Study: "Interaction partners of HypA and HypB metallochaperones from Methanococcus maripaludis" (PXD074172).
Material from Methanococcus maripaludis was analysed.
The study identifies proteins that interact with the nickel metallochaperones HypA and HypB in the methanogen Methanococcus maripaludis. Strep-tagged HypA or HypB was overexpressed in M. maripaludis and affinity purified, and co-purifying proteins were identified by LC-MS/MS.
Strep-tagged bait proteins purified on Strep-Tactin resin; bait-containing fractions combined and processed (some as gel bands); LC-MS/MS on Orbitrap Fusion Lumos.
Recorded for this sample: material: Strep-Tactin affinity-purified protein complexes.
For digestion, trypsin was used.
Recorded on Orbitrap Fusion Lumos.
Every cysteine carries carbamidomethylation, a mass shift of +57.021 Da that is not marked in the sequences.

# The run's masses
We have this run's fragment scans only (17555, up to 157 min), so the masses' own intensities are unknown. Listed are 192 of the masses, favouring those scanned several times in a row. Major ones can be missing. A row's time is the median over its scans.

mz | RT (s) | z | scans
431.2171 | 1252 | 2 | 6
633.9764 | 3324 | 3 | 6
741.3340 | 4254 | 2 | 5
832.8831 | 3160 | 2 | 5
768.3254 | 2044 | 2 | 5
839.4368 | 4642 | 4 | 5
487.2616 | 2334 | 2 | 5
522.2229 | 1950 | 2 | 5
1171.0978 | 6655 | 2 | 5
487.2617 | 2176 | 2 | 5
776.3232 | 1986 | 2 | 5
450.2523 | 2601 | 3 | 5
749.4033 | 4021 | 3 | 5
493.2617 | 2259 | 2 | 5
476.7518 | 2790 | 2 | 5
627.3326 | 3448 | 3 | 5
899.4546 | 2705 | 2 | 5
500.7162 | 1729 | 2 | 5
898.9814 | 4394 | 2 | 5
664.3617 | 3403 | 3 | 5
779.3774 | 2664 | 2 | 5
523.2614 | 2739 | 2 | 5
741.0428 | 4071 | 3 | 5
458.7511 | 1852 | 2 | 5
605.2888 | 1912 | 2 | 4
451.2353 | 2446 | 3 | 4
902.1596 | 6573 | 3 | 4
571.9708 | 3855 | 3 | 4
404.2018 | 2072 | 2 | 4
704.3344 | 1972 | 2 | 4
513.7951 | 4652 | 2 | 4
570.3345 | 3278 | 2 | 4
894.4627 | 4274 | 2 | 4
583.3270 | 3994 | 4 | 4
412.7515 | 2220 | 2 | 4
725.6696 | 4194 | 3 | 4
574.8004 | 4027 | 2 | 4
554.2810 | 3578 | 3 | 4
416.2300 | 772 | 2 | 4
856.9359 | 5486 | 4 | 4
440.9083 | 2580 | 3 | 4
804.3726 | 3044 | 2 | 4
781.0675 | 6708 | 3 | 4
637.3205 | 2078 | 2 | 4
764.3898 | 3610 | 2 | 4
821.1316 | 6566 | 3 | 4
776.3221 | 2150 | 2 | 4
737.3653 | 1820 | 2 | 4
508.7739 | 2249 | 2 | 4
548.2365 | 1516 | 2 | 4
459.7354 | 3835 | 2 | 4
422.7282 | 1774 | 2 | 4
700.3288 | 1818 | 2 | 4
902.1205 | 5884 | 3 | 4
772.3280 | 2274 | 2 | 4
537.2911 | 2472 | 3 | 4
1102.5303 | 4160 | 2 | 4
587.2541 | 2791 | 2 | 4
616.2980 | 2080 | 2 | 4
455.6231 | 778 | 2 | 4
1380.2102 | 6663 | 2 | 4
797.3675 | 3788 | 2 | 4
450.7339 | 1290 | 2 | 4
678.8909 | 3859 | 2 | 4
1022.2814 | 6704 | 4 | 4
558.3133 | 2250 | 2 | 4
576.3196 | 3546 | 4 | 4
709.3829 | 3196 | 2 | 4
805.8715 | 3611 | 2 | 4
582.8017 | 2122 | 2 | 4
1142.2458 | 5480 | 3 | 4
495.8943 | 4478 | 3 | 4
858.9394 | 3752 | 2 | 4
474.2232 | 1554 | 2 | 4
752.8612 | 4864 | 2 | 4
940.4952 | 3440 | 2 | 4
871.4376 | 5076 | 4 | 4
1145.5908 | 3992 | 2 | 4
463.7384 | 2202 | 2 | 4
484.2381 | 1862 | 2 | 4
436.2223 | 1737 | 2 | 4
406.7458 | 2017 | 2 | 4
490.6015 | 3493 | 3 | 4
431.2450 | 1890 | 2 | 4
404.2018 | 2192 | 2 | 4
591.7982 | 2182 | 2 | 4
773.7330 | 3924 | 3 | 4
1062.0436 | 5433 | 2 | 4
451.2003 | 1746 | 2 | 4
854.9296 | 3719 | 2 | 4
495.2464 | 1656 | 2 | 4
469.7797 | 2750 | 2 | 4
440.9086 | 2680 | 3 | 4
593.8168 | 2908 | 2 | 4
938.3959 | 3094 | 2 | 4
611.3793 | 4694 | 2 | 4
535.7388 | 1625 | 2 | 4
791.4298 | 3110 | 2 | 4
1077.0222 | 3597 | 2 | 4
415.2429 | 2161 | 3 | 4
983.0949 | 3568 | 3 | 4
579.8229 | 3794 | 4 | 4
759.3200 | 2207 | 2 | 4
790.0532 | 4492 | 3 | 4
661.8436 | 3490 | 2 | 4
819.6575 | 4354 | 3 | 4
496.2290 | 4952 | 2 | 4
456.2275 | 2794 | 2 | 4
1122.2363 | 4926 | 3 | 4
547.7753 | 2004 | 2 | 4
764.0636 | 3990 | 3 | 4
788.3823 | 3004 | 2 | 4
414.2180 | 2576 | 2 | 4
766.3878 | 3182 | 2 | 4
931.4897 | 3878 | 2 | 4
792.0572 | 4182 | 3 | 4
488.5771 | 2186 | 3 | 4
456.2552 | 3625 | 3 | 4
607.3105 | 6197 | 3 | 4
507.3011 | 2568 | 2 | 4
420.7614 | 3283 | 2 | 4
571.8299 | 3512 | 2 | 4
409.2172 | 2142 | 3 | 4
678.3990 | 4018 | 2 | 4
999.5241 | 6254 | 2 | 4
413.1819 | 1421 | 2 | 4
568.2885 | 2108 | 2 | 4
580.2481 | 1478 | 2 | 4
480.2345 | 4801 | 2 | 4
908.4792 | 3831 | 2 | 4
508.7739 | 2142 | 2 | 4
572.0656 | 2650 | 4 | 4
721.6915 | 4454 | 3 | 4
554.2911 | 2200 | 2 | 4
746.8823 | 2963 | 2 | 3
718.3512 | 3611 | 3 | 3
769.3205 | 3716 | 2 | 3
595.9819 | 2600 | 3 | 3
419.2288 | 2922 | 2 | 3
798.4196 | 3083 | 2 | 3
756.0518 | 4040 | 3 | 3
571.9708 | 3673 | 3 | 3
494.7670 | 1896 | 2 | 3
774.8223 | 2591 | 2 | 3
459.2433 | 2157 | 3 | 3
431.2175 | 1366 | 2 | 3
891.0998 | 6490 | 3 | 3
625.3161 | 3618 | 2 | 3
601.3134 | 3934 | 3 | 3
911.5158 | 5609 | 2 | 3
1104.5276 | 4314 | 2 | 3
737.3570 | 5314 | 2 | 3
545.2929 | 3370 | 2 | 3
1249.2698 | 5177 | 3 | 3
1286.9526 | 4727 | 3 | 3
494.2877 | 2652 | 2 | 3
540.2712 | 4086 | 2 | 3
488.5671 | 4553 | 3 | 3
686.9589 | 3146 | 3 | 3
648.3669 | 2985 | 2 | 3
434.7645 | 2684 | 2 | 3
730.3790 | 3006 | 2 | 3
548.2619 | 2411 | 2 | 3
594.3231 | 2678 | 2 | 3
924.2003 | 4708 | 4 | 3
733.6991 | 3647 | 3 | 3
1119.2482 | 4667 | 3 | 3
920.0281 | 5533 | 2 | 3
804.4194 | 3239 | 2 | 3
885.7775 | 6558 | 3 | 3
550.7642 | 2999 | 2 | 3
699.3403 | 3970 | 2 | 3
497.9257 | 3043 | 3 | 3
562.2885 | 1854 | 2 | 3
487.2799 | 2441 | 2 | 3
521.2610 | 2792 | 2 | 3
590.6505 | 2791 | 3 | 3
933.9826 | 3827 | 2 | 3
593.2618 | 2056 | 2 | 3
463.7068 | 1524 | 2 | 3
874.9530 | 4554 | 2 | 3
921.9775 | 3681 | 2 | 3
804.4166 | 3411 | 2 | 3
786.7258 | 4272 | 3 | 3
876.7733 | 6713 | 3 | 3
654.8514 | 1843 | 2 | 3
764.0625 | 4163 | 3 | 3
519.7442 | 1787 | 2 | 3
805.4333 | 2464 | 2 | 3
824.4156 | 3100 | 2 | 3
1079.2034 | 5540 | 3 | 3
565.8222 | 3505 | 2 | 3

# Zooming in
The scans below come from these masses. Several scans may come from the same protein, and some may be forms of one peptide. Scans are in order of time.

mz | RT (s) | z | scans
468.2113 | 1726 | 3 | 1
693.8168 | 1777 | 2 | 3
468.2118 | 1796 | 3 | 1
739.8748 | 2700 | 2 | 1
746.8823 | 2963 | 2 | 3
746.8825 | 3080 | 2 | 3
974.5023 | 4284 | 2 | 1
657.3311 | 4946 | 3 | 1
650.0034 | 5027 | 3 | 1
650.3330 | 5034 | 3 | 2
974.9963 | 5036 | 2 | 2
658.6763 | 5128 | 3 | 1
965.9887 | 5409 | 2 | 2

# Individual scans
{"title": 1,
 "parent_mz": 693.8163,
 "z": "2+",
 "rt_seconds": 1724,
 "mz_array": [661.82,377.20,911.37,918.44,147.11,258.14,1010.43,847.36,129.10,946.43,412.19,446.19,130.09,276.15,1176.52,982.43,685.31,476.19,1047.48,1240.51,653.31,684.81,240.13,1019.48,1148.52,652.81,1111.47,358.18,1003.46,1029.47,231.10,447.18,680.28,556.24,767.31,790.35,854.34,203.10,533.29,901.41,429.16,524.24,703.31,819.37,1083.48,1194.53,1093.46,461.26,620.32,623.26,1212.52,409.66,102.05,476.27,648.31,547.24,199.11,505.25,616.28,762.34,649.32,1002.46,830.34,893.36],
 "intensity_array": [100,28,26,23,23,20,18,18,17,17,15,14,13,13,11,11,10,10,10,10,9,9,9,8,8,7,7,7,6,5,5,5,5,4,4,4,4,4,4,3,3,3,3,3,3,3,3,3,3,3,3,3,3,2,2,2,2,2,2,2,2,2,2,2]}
Leading candidate: RGM[Oxidation]DFGSSGVTEK
Conf.: secure, 99%
Alternatives: -
Protein: Transitional endoplasmic reticulum ATPase (HNP88_000152, A0A7J9P876)
Identified fragments: 661.82 prec-CH4SO^2, 377.20 y3, 147.11 y1, 258.14 y2-H2O, 1010.43 b10, 847.36 b9-CH4SO, 129.10 y1-H2O, 946.43 b10-CH4SO, 412.19 b4-CH4SO, 130.09 y1-NH3, 276.15 y2, 1176.52 b12-CH4SO, 982.43 a10, 685.31 prec-NH3^2, 476.19 b4, 1047.48 b11-CH4SO, 1240.51 b12, 684.81 prec-H2O^2, 1111.47 b11, 447.18 b9-H2O^2, 680.28 b6, 556.24 b11^2, 767.31 b7, 790.35 b8-CH4SO, 854.34 b8, 533.29 y5, 703.31 b7-CH4SO, 1083.48 a11, 1093.46 b11-H2O, 620.32 y6, 623.26 b5, 1212.52 y12-H2O, 102.05 immonium E, 476.27 y4, 547.24 b11-H2O^2, 616.28 b6-CH4SO

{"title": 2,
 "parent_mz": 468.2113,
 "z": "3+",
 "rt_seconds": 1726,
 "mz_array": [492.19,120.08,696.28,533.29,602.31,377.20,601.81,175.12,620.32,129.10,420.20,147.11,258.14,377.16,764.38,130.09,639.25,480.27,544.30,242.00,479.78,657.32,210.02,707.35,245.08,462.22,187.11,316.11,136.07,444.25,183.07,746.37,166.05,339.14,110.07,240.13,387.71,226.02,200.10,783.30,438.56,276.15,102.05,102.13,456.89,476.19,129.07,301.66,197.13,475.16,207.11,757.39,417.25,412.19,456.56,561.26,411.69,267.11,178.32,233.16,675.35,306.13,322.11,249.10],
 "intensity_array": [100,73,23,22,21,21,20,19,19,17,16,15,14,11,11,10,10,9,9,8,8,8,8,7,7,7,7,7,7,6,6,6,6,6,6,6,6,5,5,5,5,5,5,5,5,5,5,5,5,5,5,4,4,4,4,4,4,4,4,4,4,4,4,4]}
Compared with scan 1, the neutral mass is about 15.99 Da heavier. Shared peaks include that scan's y1, y2, y3, y5 and y6. Moved by the same mass: scan 1's b4 to 492.19, b5 to 639.25, b6 to 696.28, b7 to 783.30.
Leading candidate: RGM[Dioxidation]DFGSSGVTEK
Conf.: probable, 85%
Alternatives: -
Protein: Transitional endoplasmic reticulum ATPase (HNP88_000152, A0A7J9P876)
Identified fragments: 492.19 b4, 120.08 immonium F, 696.28 b6, 533.29 y5, 602.31 y6-H2O, 377.20 y3, 620.32 y6, 129.10 y1-H2O, 147.11 y1, 258.14 y2-H2O, 377.16 b3, 764.38 y8, 130.09 y1-NH3, 639.25 b5, 707.35 y7, 746.37 y8-H2O, 783.30 b7, 276.15 y2, 102.05 immonium E, 301.66 y6-H2O^2, 475.16 b4-NH3

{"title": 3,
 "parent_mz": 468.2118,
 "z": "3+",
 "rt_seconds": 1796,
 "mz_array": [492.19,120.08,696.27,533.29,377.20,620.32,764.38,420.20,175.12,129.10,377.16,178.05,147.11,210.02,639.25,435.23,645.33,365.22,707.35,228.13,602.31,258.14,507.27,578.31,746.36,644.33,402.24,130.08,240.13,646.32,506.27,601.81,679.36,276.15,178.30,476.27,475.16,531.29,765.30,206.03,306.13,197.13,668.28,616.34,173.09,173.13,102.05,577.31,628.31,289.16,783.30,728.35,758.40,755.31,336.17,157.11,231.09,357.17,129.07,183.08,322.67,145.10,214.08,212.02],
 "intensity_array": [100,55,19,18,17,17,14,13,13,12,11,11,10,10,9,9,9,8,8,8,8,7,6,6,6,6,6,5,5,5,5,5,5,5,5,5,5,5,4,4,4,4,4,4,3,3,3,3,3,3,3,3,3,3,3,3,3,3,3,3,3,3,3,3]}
Same precursor as scan 2. Shared peaks include that scan's b7, y1, y2, y3, y5, y6, y7 and y8.
Leading candidate: RGM[Dioxidation]DFGSSGVTEK
Conf.: probable, 85%
Alternatives: -
Protein: Transitional endoplasmic reticulum ATPase (HNP88_000152, A0A7J9P876)
Identified fragments: 492.19 b4, 120.08 immonium F, 696.27 b6, 533.29 y5, 377.20 y3, 620.32 y6, 764.38 y8, 129.10 y1-H2O, 377.16 b3, 147.11 y1, 639.25 b5, 707.35 y7, 602.31 y6-H2O, 258.14 y2-H2O, 746.36 y8-H2O, 130.08 y1-NH3, 276.15 y2, 476.27 y4, 475.16 b4-NH3, 765.30 b7-H2O, 668.28 a6, 102.05 immonium E, 783.30 b7, 755.31 a7, 231.09 TE internal

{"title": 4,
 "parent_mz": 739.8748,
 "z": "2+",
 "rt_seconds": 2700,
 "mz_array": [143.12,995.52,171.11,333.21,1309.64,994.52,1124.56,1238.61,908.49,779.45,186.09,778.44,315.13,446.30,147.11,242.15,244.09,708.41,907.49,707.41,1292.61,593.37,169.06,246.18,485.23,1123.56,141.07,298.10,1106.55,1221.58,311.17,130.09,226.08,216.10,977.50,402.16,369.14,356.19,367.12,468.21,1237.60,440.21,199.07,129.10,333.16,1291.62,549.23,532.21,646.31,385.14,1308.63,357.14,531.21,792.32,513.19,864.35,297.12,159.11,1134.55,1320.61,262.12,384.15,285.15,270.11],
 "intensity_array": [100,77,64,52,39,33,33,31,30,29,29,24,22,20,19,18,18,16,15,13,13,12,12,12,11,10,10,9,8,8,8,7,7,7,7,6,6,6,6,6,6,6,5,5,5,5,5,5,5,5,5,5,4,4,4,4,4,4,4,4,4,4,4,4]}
Leading candidate: AVANESEANFISVK
Conf.: secure, 99%
Alternatives: -
Protein: Transitional endoplasmic reticulum ATPase (HNP88_000152, A0A7J9P876)
Identified fragments: 143.12 a2, 171.11 b2, 333.21 y3, 994.52 y9, 186.09 AN internal, 778.44 y7, 315.13 ANE internal, 446.30 y4, 147.11 y1, 242.15 b3, 244.09 NE internal, 907.49 y8, 707.41 y6, 593.37 y5, 246.18 y2, 485.23 b5, 1123.56 y10, 130.09 y1-NH3, 226.08 NE-H2O internal, 216.10 NE-CO internal, 977.50 y9-NH3, 402.16 ANES internal, 356.19 b4, 468.21 b5-NH3, 1237.60 y11, 129.10 y1-H2O, 333.16 ANF internal, 1291.62 y12-NH3, 646.31 y12-NH3^2, 1308.63 y12, 297.12 ANE-H2O internal, 262.12 NF internal, 285.15 VAN internal

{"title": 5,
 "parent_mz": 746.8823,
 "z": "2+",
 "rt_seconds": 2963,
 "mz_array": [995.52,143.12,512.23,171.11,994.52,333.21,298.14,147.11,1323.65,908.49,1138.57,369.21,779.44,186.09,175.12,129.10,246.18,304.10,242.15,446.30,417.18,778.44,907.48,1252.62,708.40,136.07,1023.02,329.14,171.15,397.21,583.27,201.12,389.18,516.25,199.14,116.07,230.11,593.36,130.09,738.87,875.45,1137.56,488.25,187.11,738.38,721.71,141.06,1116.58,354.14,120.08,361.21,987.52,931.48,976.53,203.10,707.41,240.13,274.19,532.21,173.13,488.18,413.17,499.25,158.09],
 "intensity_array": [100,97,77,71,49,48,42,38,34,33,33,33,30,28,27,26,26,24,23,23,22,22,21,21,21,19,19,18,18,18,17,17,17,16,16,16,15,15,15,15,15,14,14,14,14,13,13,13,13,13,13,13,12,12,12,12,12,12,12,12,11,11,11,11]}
Compared with scan 4, this peptide measures about 14.01 Da heavier. The peaks in common include scan 4's y2, y3, y4, y5, y6, y7, y8 and y9. Shifted by that mass: that scan's b5 to 499.25, y10 to 1137.56.
Leading candidate: AVANE[Methyl]SEANFISVK
Conf.: probable, 90%
Alternatives: -
Protein: Transitional endoplasmic reticulum ATPase (HNP88_000152, A0A7J9P876)
Identified fragments: 143.12 a2, 171.11 b2, 994.52 y9, 333.21 y3, 147.11 y1, 129.10 y1-H2O, 246.18 y2, 242.15 b3, 446.30 y4, 778.44 y7, 907.48 y8, 329.14 ANE[Methyl] internal, 593.36 y5, 130.09 y1-NH3, 1137.56 y10, 738.38 prec-NH3^2, 120.08 immonium F, 707.41 y6, 499.25 b5

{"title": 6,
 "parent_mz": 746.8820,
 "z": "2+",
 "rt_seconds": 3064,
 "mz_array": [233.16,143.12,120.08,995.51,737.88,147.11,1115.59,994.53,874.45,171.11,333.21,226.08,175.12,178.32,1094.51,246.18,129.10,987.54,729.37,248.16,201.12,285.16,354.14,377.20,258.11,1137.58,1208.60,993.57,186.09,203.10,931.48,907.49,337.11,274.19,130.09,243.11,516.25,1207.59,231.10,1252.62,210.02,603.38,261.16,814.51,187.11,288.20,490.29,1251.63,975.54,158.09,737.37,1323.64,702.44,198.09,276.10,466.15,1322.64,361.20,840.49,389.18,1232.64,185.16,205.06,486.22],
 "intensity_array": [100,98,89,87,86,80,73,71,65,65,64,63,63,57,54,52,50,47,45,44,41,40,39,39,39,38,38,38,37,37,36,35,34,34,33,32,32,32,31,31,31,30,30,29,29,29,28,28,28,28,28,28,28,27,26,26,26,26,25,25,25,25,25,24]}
The same precursor as scan 5, but 2 min later. The peaks in common include scan 5's b2, y1, y2, y3, y8, y9 and y10.
Leading candidate: AVANE[Methyl]SEANFISVK
Conf.: probable, 90%
Alternatives: -
Protein: Transitional endoplasmic reticulum ATPase (HNP88_000152, A0A7J9P876)
Identified fragments: 143.12 a2, 120.08 immonium F, 737.88 prec-H2O^2, 147.11 y1, 994.53 y9, 171.11 b2, 333.21 y3, 246.18 y2, 129.10 y1-H2O, 285.16 VAN internal, 1137.58 y10, 907.49 y8, 130.09 y1-NH3, 1251.63 y11, 1323.64 y12 M+1, 1322.64 y12

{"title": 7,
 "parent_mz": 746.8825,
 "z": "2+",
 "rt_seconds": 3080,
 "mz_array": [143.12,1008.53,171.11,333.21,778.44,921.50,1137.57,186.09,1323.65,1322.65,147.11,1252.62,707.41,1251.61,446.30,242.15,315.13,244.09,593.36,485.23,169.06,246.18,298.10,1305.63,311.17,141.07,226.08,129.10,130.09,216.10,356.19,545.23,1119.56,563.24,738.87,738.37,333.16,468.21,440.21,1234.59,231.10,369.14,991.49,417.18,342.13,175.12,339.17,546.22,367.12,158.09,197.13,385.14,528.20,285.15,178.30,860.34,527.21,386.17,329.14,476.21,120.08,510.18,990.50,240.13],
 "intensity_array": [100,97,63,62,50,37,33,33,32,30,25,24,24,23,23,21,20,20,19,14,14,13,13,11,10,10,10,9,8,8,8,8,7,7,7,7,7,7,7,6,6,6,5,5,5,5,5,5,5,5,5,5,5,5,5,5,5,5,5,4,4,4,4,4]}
Same precursor as scan 5, but 2 min later. A modification may sit on another residue here, which would move the fragments between the two sites. Shared peaks include scan 5's y1, y2, y3, y4, y5, y6, y7 and y10.
Leading candidate: AVANESE[Methyl]ANFISVK
Conf.: probable, 90%
Alternatives: -
Protein: Transitional endoplasmic reticulum ATPase (HNP88_000152, A0A7J9P876)
Identified fragments: 143.12 a2, 1008.53 y9, 171.11 b2, 333.21 y3, 778.44 y7, 921.50 y8, 1137.57 y10, 186.09 AN internal, 1323.65 y12 M+1, 1322.65 y12, 147.11 y1, 1252.62 y11 M+1, 707.41 y6, 1251.61 y11, 446.30 y4, 242.15 b3, 315.13 ANE internal, 244.09 NE internal, 593.36 y5, 485.23 b5, 246.18 y2, 1305.63 y12-NH3, 226.08 NE-H2O internal, 129.10 y1-H2O, 130.09 y1-NH3, 216.10 NE-CO internal, 356.19 b4, 1119.56 y10-H2O, 738.87 prec-NH3^2 M+1, 738.37 prec-NH3^2, 333.16 ANF internal, 468.21 b5-NH3, 1234.59 y11-NH3, 231.10 SE[Methyl] internal, 339.17 b4-NH3, 158.09 AN-CO internal, 285.15 VAN internal, 329.14 E[Methyl]AN internal, 476.21 E[Methyl]ANF internal, 120.08 immonium F

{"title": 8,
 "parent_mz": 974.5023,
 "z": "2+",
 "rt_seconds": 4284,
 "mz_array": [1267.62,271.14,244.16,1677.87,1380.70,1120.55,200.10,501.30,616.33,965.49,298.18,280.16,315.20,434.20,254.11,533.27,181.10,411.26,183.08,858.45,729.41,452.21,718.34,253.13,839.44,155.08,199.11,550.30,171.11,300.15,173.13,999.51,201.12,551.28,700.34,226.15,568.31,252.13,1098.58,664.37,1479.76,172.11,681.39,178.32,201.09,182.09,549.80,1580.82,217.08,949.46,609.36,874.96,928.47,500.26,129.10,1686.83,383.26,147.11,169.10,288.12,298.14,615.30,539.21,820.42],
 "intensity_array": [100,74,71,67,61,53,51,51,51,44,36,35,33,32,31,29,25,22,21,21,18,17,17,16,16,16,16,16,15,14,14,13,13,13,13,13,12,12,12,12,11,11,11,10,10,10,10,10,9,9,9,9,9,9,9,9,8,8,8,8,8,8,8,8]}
Leading candidate: QAAPTVIFFDEIDSVAPK
Conf.: secure, 99%
Alternatives: -
Protein: Transitional endoplasmic reticulum ATPase (HNP88_000152, A0A7J9P876)
Identified fragments: 1267.62 y11, 271.14 b3, 244.16 y2, 1677.87 y15, 1380.70 y12, 1120.55 y10, 200.10 b2, 501.30 y5, 616.33 y6, 965.49 prec-H2O^2, 298.18 y3-NH3, 315.20 y3, 254.11 b3-NH3, 181.10 PT-H2O internal, 411.26 PTVI internal, 183.08 b2-NH3, 858.45 y8, 729.41 y7, 452.21 b5-NH3, 253.13 b3-H2O, 839.44 y15^2, 199.11 PT internal, 550.30 b6-H2O, 171.11 VA internal, 173.13 TV-CO internal, 201.12 TV internal, 551.28 b6-NH3, 226.15 y2-H2O, 568.31 b6, 664.37 b7-NH3, 1479.76 y13, 172.11 a2, 681.39 b7, 182.09 b2-H2O, 1580.82 y14, 874.96 y16^2, 129.10 y1-H2O, 1686.83 b16-H2O, 147.11 y1, 169.10 AP internal, 539.21 FFDE internal

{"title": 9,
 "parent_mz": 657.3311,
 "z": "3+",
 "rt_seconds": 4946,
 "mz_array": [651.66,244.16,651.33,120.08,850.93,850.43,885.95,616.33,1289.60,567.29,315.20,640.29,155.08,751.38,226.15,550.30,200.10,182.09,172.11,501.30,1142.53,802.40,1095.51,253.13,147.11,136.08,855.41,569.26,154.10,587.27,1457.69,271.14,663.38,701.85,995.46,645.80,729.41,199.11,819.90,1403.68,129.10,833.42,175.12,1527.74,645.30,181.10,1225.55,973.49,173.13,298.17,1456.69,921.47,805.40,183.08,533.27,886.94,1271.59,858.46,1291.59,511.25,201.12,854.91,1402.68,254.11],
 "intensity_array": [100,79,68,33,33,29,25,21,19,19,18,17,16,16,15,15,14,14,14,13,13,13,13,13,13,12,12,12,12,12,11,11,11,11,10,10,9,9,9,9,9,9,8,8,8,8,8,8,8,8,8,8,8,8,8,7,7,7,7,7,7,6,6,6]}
Compared with scan 8, this peptide measures about 21.98 Da heavier. The peaks in common include scan 8's b3, y1, y2, y3, y5, y6, y7 and y8. Shifted by that mass, divided by the ion's charge: that scan's y10 to 1142.53, y11 to 1289.60, y12 to 1402.68, y15^2 to 850.43, y16^2 to 885.95.
Leading candidate: QAAPTVIFFDEIDSVAPK plus a sodium ion in place of a proton (+21.982 Da), site not determined
Conf.: probable, 90%
Alternatives: -
Protein: Transitional endoplasmic reticulum ATPase (HNP88_000152, A0A7J9P876)
Identified fragments: 651.66 prec-NH3^3, 244.16 y2, 651.33 prec-H2O^3, 120.08 immonium F, 850.93 y15^2 M+1, 850.43 y15^2, 885.95 y16^2, 616.33 y6, 1289.60 y11, 567.29 y15^3, 315.20 y3, 751.38 y13^2, 226.15 y2-H2O, 550.30 b6-H2O, 200.10 b2, 182.09 b2-H2O, 172.11 a2, 501.30 y5, 1142.53 y10, 1095.51 b10-NH3, 253.13 b3-H2O, 147.11 y1, 271.14 b3, 663.38 b7-H2O, 701.85 y12^2, 995.46 y9, 729.41 y7, 199.11 PT internal, 1403.68 y12 M+1, 129.10 y1-H2O, 645.30 y11^2, 181.10 PT-H2O internal, 173.13 TV-CO internal, 298.17 y3-NH3, 921.47 y17^2, 183.08 b2-NH3, 1271.59 y11-H2O, 858.46 y8, 201.12 TV internal, 1402.68 y12, 254.11 b3-NH3

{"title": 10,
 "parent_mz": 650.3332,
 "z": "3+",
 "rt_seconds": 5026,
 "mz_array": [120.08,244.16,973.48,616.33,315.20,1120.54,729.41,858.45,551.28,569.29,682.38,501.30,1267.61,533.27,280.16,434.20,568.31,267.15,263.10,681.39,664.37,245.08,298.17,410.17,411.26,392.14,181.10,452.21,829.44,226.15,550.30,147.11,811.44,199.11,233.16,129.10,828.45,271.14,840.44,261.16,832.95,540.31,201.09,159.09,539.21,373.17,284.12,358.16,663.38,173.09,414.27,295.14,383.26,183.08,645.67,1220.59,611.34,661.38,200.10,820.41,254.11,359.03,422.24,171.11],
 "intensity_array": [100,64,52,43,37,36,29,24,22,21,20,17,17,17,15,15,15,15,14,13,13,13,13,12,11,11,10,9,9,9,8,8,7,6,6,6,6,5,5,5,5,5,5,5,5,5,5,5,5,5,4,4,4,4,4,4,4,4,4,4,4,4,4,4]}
Leading candidate: QAAPTVIFFDEIDSVAPK as its M+1 isotope
Conf.: probable, 85%
Alternatives: -
Protein: Transitional endoplasmic reticulum ATPase (HNP88_000152, A0A7J9P876)
Identified fragments: 120.08 immonium F, 244.16 y2, 973.48 y9, 616.33 y6, 315.20 y3, 1120.54 y10, 729.41 y7, 858.45 y8, 551.28 b6-NH3, 501.30 y5, 1267.61 y11, 568.31 b6, 267.15 FF-CO internal, 263.10 FD internal, 681.39 b7, 664.37 b7-NH3, 245.08 DE internal, 298.17 y3-NH3, 410.17 FFD internal, 411.26 PTVI internal, 392.14 FDE internal, 181.10 PT-H2O internal, 452.21 b5-NH3, 226.15 y2-H2O, 550.30 b6-H2O, 147.11 y1, 811.44 b8-NH3, 199.11 PT internal, 233.16 IF-CO internal, 129.10 y1-H2O, 828.45 b8, 271.14 b3, 840.44 y8-H2O, 261.16 IF internal, 540.31 a6, 539.21 FFDE internal, 373.17 DSVA internal, 358.16 DEI internal, 663.38 b7-H2O, 414.27 y4, 295.14 FF internal, 183.08 b2-NH3, 200.10 b2, 254.11 b3-NH3, 171.11 VA internal

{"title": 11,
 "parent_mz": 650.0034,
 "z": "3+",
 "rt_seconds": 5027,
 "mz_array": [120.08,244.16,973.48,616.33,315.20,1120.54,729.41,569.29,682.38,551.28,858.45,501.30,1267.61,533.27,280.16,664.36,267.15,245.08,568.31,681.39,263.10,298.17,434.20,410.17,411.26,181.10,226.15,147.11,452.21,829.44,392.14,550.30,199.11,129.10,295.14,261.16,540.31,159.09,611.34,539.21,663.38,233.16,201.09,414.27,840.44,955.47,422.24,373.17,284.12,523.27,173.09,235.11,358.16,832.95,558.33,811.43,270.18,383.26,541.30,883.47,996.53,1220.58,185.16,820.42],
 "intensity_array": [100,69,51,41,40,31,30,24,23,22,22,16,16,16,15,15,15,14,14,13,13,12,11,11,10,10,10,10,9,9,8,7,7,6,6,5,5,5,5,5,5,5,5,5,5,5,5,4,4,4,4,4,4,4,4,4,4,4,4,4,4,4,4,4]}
Same neutral mass as scan 8, at another charge, but 12 min later. Recurring here: scan 8's y2, y3, y5, y6, y7, y8, y10 and y11.
Leading candidate: QAAPTVIFFDEIDSVAPK
Conf.: secure, 99%
Alternatives: -
Protein: Transitional endoplasmic reticulum ATPase (HNP88_000152, A0A7J9P876)
Identified fragments: 120.08 immonium F, 244.16 y2, 973.48 y9, 616.33 y6, 315.20 y3, 1120.54 y10, 729.41 y7, 551.28 b6-NH3, 858.45 y8, 501.30 y5, 1267.61 y11, 664.36 b7-NH3, 267.15 FF-CO internal, 245.08 DE internal, 568.31 b6, 681.39 b7, 263.10 FD internal, 298.17 y3-NH3, 410.17 FFD internal, 411.26 PTVI internal, 181.10 PT-H2O internal, 226.15 y2-H2O, 147.11 y1, 452.21 b5-NH3, 392.14 FDE internal, 550.30 b6-H2O, 199.11 PT internal, 129.10 y1-H2O, 295.14 FF internal, 261.16 IF internal, 540.31 a6, 539.21 FFDE internal, 663.38 b7-H2O, 233.16 IF-CO internal, 414.27 y4, 840.44 y8-H2O, 955.47 y9-H2O, 373.17 DSVA internal, 235.11 FD-CO internal, 358.16 DEI internal, 558.33 PTVIF internal, 811.43 b8-NH3

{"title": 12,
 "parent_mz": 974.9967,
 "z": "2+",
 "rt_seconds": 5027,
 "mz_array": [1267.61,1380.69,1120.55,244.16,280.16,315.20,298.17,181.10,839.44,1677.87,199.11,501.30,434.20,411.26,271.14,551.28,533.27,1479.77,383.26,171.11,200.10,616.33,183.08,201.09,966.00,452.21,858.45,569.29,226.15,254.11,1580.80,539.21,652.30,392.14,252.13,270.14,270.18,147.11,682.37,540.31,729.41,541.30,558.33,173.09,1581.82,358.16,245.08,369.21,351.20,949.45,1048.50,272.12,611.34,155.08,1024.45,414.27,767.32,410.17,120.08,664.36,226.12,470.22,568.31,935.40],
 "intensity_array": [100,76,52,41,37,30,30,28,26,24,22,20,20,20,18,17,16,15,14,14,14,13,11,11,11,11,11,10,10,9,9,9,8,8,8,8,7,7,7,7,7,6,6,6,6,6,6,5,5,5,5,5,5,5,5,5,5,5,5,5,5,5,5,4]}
Relative to scan 8, the neutral mass is about 0.99 Da heavier. Shared peaks include that scan's y8, y10, y11, y12, y13, y14, y15 and y15^2. Moved by the same mass: scan 8's b2 to 201.09, b3 to 272.12, b6 to 569.29, b7 to 682.37.
Leading candidate: Q[Deamidated]AAPTVIFFDEIDSVAPK
Conf.: secure, 99%
Alternatives: -
Protein: Transitional endoplasmic reticulum ATPase (HNP88_000152, A0A7J9P876)
Identified fragments: 1267.61 y11, 1380.69 y12, 1120.55 y10, 244.16 y2, 315.20 y3, 298.17 y3-NH3, 181.10 PT-H2O internal, 839.44 y15^2, 1677.87 y15, 199.11 PT internal, 501.30 y5, 411.26 PTVI internal, 551.28 b6-H2O, 1479.77 y13, 171.11 VA internal, 616.33 y6, 183.08 b2-H2O, 201.09 b2, 966.00 prec-H2O^2, 452.21 b5-H2O, 858.45 y8, 569.29 b6, 226.15 y2-H2O, 254.11 b3-H2O, 1580.80 y14, 539.21 FFDE internal, 392.14 FDE internal, 252.13 APT-H2O internal, 270.14 APT internal, 147.11 y1, 682.37 b7, 729.41 y7, 558.33 PTVIF internal, 173.09 a2, 358.16 DEI internal, 245.08 DE internal, 369.21 APTV internal, 272.12 b3, 414.27 y4, 410.17 FFD internal, 120.08 immonium F, 664.36 b7-H2O, 470.22 b5

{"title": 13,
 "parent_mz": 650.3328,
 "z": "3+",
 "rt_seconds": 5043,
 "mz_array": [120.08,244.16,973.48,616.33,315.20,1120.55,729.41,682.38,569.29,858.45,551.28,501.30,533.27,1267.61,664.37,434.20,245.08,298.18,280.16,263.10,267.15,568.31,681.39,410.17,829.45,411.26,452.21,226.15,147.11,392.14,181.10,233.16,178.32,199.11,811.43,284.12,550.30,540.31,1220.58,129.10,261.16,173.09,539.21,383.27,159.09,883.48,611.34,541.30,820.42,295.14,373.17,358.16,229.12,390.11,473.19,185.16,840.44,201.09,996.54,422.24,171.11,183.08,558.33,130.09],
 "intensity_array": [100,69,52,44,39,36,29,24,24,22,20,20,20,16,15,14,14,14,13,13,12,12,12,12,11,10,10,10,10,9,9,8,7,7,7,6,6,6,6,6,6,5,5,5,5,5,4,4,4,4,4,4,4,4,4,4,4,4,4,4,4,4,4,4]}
Same neutral mass as scan 12, in a different charge state and at about the same time. Shared peaks include scan 12's y2, y3, y5, y6, y7, y8, y10 and y11.
Leading candidate: Q[Deamidated]AAPTVIFFDEIDSVAPK
Conf.: secure, 98%
Alternatives: -
Protein: Transitional endoplasmic reticulum ATPase (HNP88_000152, A0A7J9P876)
Identified fragments: 120.08 immonium F, 244.16 y2, 973.48 y9, 616.33 y6, 315.20 y3, 1120.55 y10, 729.41 y7, 682.38 b7, 569.29 b6, 858.45 y8, 551.28 b6-H2O, 501.30 y5, 1267.61 y11, 664.37 b7-H2O, 245.08 DE internal, 298.18 y3-NH3, 263.10 FD internal, 267.15 FF-CO internal, 410.17 FFD internal, 829.45 b8, 411.26 PTVI internal, 452.21 b5-H2O, 226.15 y2-H2O, 147.11 y1, 392.14 FDE internal, 181.10 PT-H2O internal, 233.16 IF-CO internal, 199.11 PT internal, 811.43 b8-H2O, 1220.58 b11, 129.10 y1-H2O, 261.16 IF internal, 173.09 a2, 539.21 FFDE internal, 295.14 FF internal, 373.17 DSVA internal, 358.16 DEI internal, 229.12 ID internal, 473.19 DEID internal, 840.44 y8-H2O, 201.09 b2, 171.11 VA internal, 183.08 b2-H2O, 558.33 PTVIF internal, 130.09 y1-NH3

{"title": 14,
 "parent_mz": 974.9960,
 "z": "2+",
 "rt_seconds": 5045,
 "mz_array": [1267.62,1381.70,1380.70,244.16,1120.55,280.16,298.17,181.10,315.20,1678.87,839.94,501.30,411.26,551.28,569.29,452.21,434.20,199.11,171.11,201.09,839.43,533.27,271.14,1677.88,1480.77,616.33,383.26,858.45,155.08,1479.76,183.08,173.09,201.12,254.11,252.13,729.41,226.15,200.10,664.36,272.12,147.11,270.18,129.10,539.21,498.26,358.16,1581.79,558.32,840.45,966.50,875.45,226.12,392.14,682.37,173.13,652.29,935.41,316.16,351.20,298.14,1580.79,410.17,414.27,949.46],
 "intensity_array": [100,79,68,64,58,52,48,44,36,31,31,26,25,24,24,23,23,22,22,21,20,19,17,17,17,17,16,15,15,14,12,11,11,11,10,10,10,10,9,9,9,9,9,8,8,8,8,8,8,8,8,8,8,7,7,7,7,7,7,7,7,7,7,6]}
The same neutral mass as scan 13, in a different charge state and at about the same time. Shared peaks include scan 13's y2, y3, y5, y6, y7, y8, y10 and y11.
Leading candidate: Q[Deamidated]AAPTVIFFDEIDSVAPK
Conf.: secure, 99%
Alternatives: -
Protein: Transitional endoplasmic reticulum ATPase (HNP88_000152, A0A7J9P876)
Identified fragments: 1267.62 y11, 1381.70 y12 M+1, 1380.70 y12, 244.16 y2, 1120.55 y10, 298.17 y3-NH3, 181.10 PT-H2O internal, 315.20 y3, 839.94 y15^2 M+1, 501.30 y5, 411.26 PTVI internal, 551.28 b6-H2O, 569.29 b6, 452.21 b5-H2O, 199.11 PT internal, 171.11 VA internal, 201.09 b2, 839.43 y15^2, 1480.77 y13 M+1, 616.33 y6, 858.45 y8, 1479.76 y13, 183.08 b2-H2O, 173.09 a2, 201.12 TV internal, 254.11 b3-H2O, 729.41 y7, 226.15 y2-H2O, 664.36 b7-H2O, 272.12 b3, 147.11 y1, 129.10 y1-H2O, 539.21 FFDE internal, 358.16 DEI internal, 558.32 PTVIF internal, 392.14 FDE internal, 682.37 b7, 173.13 TV-CO internal, 410.17 FFD internal, 414.27 y4

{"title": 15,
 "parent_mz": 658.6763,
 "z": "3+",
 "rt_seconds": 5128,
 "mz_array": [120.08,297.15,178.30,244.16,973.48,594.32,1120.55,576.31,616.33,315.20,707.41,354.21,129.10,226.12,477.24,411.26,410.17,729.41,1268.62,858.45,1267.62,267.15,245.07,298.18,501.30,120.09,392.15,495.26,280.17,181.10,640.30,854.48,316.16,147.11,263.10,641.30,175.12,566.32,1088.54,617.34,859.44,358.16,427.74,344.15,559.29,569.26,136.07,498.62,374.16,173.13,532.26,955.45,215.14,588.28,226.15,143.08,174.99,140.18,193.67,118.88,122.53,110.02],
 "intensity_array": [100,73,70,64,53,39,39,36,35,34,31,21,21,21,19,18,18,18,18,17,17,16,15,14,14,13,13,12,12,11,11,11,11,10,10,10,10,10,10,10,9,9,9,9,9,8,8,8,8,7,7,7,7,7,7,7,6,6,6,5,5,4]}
Against scan 8, this peptide measures about 26.02 Da heavier. The peaks in common include scan 8's y2, y3, y5, y6, y7, y8, y10 and y11. Shifted by that mass: that scan's b2 to 226.12, b3 to 297.15, b6 to 594.32, b7 to 707.41.
Leading candidate: [Delta:H(2)C(2)]-QAAPTVIFFDEIDSVAPK
Conf.: probable, 90%
Alternatives: -
Protein: Transitional endoplasmic reticulum ATPase (HNP88_000152, A0A7J9P876)
Identified fragments: 120.08 immonium F, 297.15 b3, 244.16 y2, 973.48 y9, 594.32 b6, 1120.55 y10, 576.31 b6-H2O, 616.33 y6, 315.20 y3, 707.41 b7, 129.10 y1-H2O, 226.12 b2, 477.24 b5-H2O, 411.26 PTVI internal, 410.17 FFD internal, 729.41 y7, 1268.62 y11 M+1, 858.45 y8, 1267.62 y11, 245.07 DE internal, 298.18 y3-NH3, 501.30 y5, 392.15 FDE internal, 495.26 b5, 854.48 b8, 147.11 y1, 263.10 FD internal, 566.32 a6, 358.16 DEI internal, 226.15 y2-H2O, 143.08 AA internal

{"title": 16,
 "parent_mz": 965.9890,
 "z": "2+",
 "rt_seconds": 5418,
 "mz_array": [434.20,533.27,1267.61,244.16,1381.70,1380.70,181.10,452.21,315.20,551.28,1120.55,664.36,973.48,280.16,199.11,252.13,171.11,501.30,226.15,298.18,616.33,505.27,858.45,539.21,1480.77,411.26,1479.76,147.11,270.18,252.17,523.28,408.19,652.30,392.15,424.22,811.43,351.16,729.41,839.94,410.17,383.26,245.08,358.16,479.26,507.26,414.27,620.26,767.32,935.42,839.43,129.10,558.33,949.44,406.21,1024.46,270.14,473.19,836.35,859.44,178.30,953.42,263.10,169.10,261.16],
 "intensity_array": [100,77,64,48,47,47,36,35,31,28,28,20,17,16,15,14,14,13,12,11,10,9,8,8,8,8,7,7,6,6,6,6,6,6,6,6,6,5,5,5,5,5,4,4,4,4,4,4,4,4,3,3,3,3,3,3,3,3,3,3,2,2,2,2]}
Compared with scan 11, this peptide measures about 17.02 Da lighter. Shared peaks include that scan's y4, y5, y6, y7, y8, y9, y10 and y11. Moved by the same mass: scan 11's b6 to 551.28, b7 to 664.36.
Leading candidate: [Gln->pyro-Glu]-QAAPTVIFFDEIDSVAPK
Conf.: secure, 99%
Alternatives: -
Protein: Transitional endoplasmic reticulum ATPase (HNP88_000152, A0A7J9P876)
Identified fragments: 434.20 b5-H2O, 533.27 b6-H2O, 1267.61 y11, 244.16 y2, 1381.70 y12 M+1, 1380.70 y12, 181.10 PT-H2O internal, 452.21 b5, 315.20 y3, 551.28 b6, 1120.55 y10, 664.36 b7, 973.48 y9, 199.11 PT internal, 252.13 APT-H2O internal, 171.11 VA internal, 501.30 y5, 226.15 y2-H2O, 298.18 y3-NH3, 616.33 y6, 858.45 y8, 539.21 FFDE internal, 1480.77 y13 M+1, 411.26 PTVI internal, 1479.76 y13, 147.11 y1, 523.28 a6, 392.15 FDE internal, 424.22 a5, 811.43 b8, 351.16 b4, 729.41 y7, 839.94 y15^2 M+1, 410.17 FFD internal, 245.08 DE internal, 358.16 DEI internal, 414.27 y4, 839.43 y15^2, 129.10 y1-H2O, 558.33 PTVIF internal, 270.14 APT internal, 473.19 DEID internal, 263.10 FD internal, 169.10 AP internal, 261.16 IF internal

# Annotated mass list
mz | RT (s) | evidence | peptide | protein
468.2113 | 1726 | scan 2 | RGM[Dioxidation]DFGSSGVTEK | Transitional endoplasmic reticulum ATPase (A0A7J9P876)
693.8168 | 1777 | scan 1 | RGM[Oxidation]DFGSSGVTEK | Transitional endoplasmic reticulum ATPase (A0A7J9P876)
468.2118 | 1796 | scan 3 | RGM[Dioxidation]DFGSSGVTEK | Transitional endoplasmic reticulum ATPase (A0A7J9P876)
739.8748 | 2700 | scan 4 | AVANESEANFISVK | Transitional endoplasmic reticulum ATPase (A0A7J9P876)
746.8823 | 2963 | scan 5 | AVANE[Methyl]SEANFISVK | Transitional endoplasmic reticulum ATPase (A0A7J9P876)
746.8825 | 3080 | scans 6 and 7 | AVANESE[Methyl]ANFISVK | Transitional endoplasmic reticulum ATPase (A0A7J9P876)
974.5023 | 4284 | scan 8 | QAAPTVIFFDEIDSVAPK | Transitional endoplasmic reticulum ATPase (A0A7J9P876)
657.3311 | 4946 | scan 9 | QAAPTVIFFDEIDSVAPK and a sodium ion in place of a proton (+21.982 Da), position not fixed by the fragments | Transitional endoplasmic reticulum ATPase (A0A7J9P876)
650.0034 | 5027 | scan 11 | QAAPTVIFFDEIDSVAPK | Transitional endoplasmic reticulum ATPase (A0A7J9P876)
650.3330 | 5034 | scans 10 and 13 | Q[Deamidated]AAPTVIFFDEIDSVAPK | Transitional endoplasmic reticulum ATPase (A0A7J9P876)
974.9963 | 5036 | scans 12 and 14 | Q[Deamidated]AAPTVIFFDEIDSVAPK | Transitional endoplasmic reticulum ATPase (A0A7J9P876)
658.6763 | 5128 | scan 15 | [Delta:H(2)C(2)]-QAAPTVIFFDEIDSVAPK | Transitional endoplasmic reticulum ATPase (A0A7J9P876)
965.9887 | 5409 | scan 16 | [Gln->pyro-Glu]-QAAPTVIFFDEIDSVAPK | Transitional endoplasmic reticulum ATPase (A0A7J9P876)

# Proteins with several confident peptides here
- Scans 1, 2, 3, 4, 5, 6, 7, 8, 9, 10, 11, 12, 13, 14, 15 and 16: 3 peptides of Transitional endoplasmic reticulum ATPase (HNP88_000152, A0A7J9P876). These scans cover residues 560-573 and 598-628 of its 788 residues.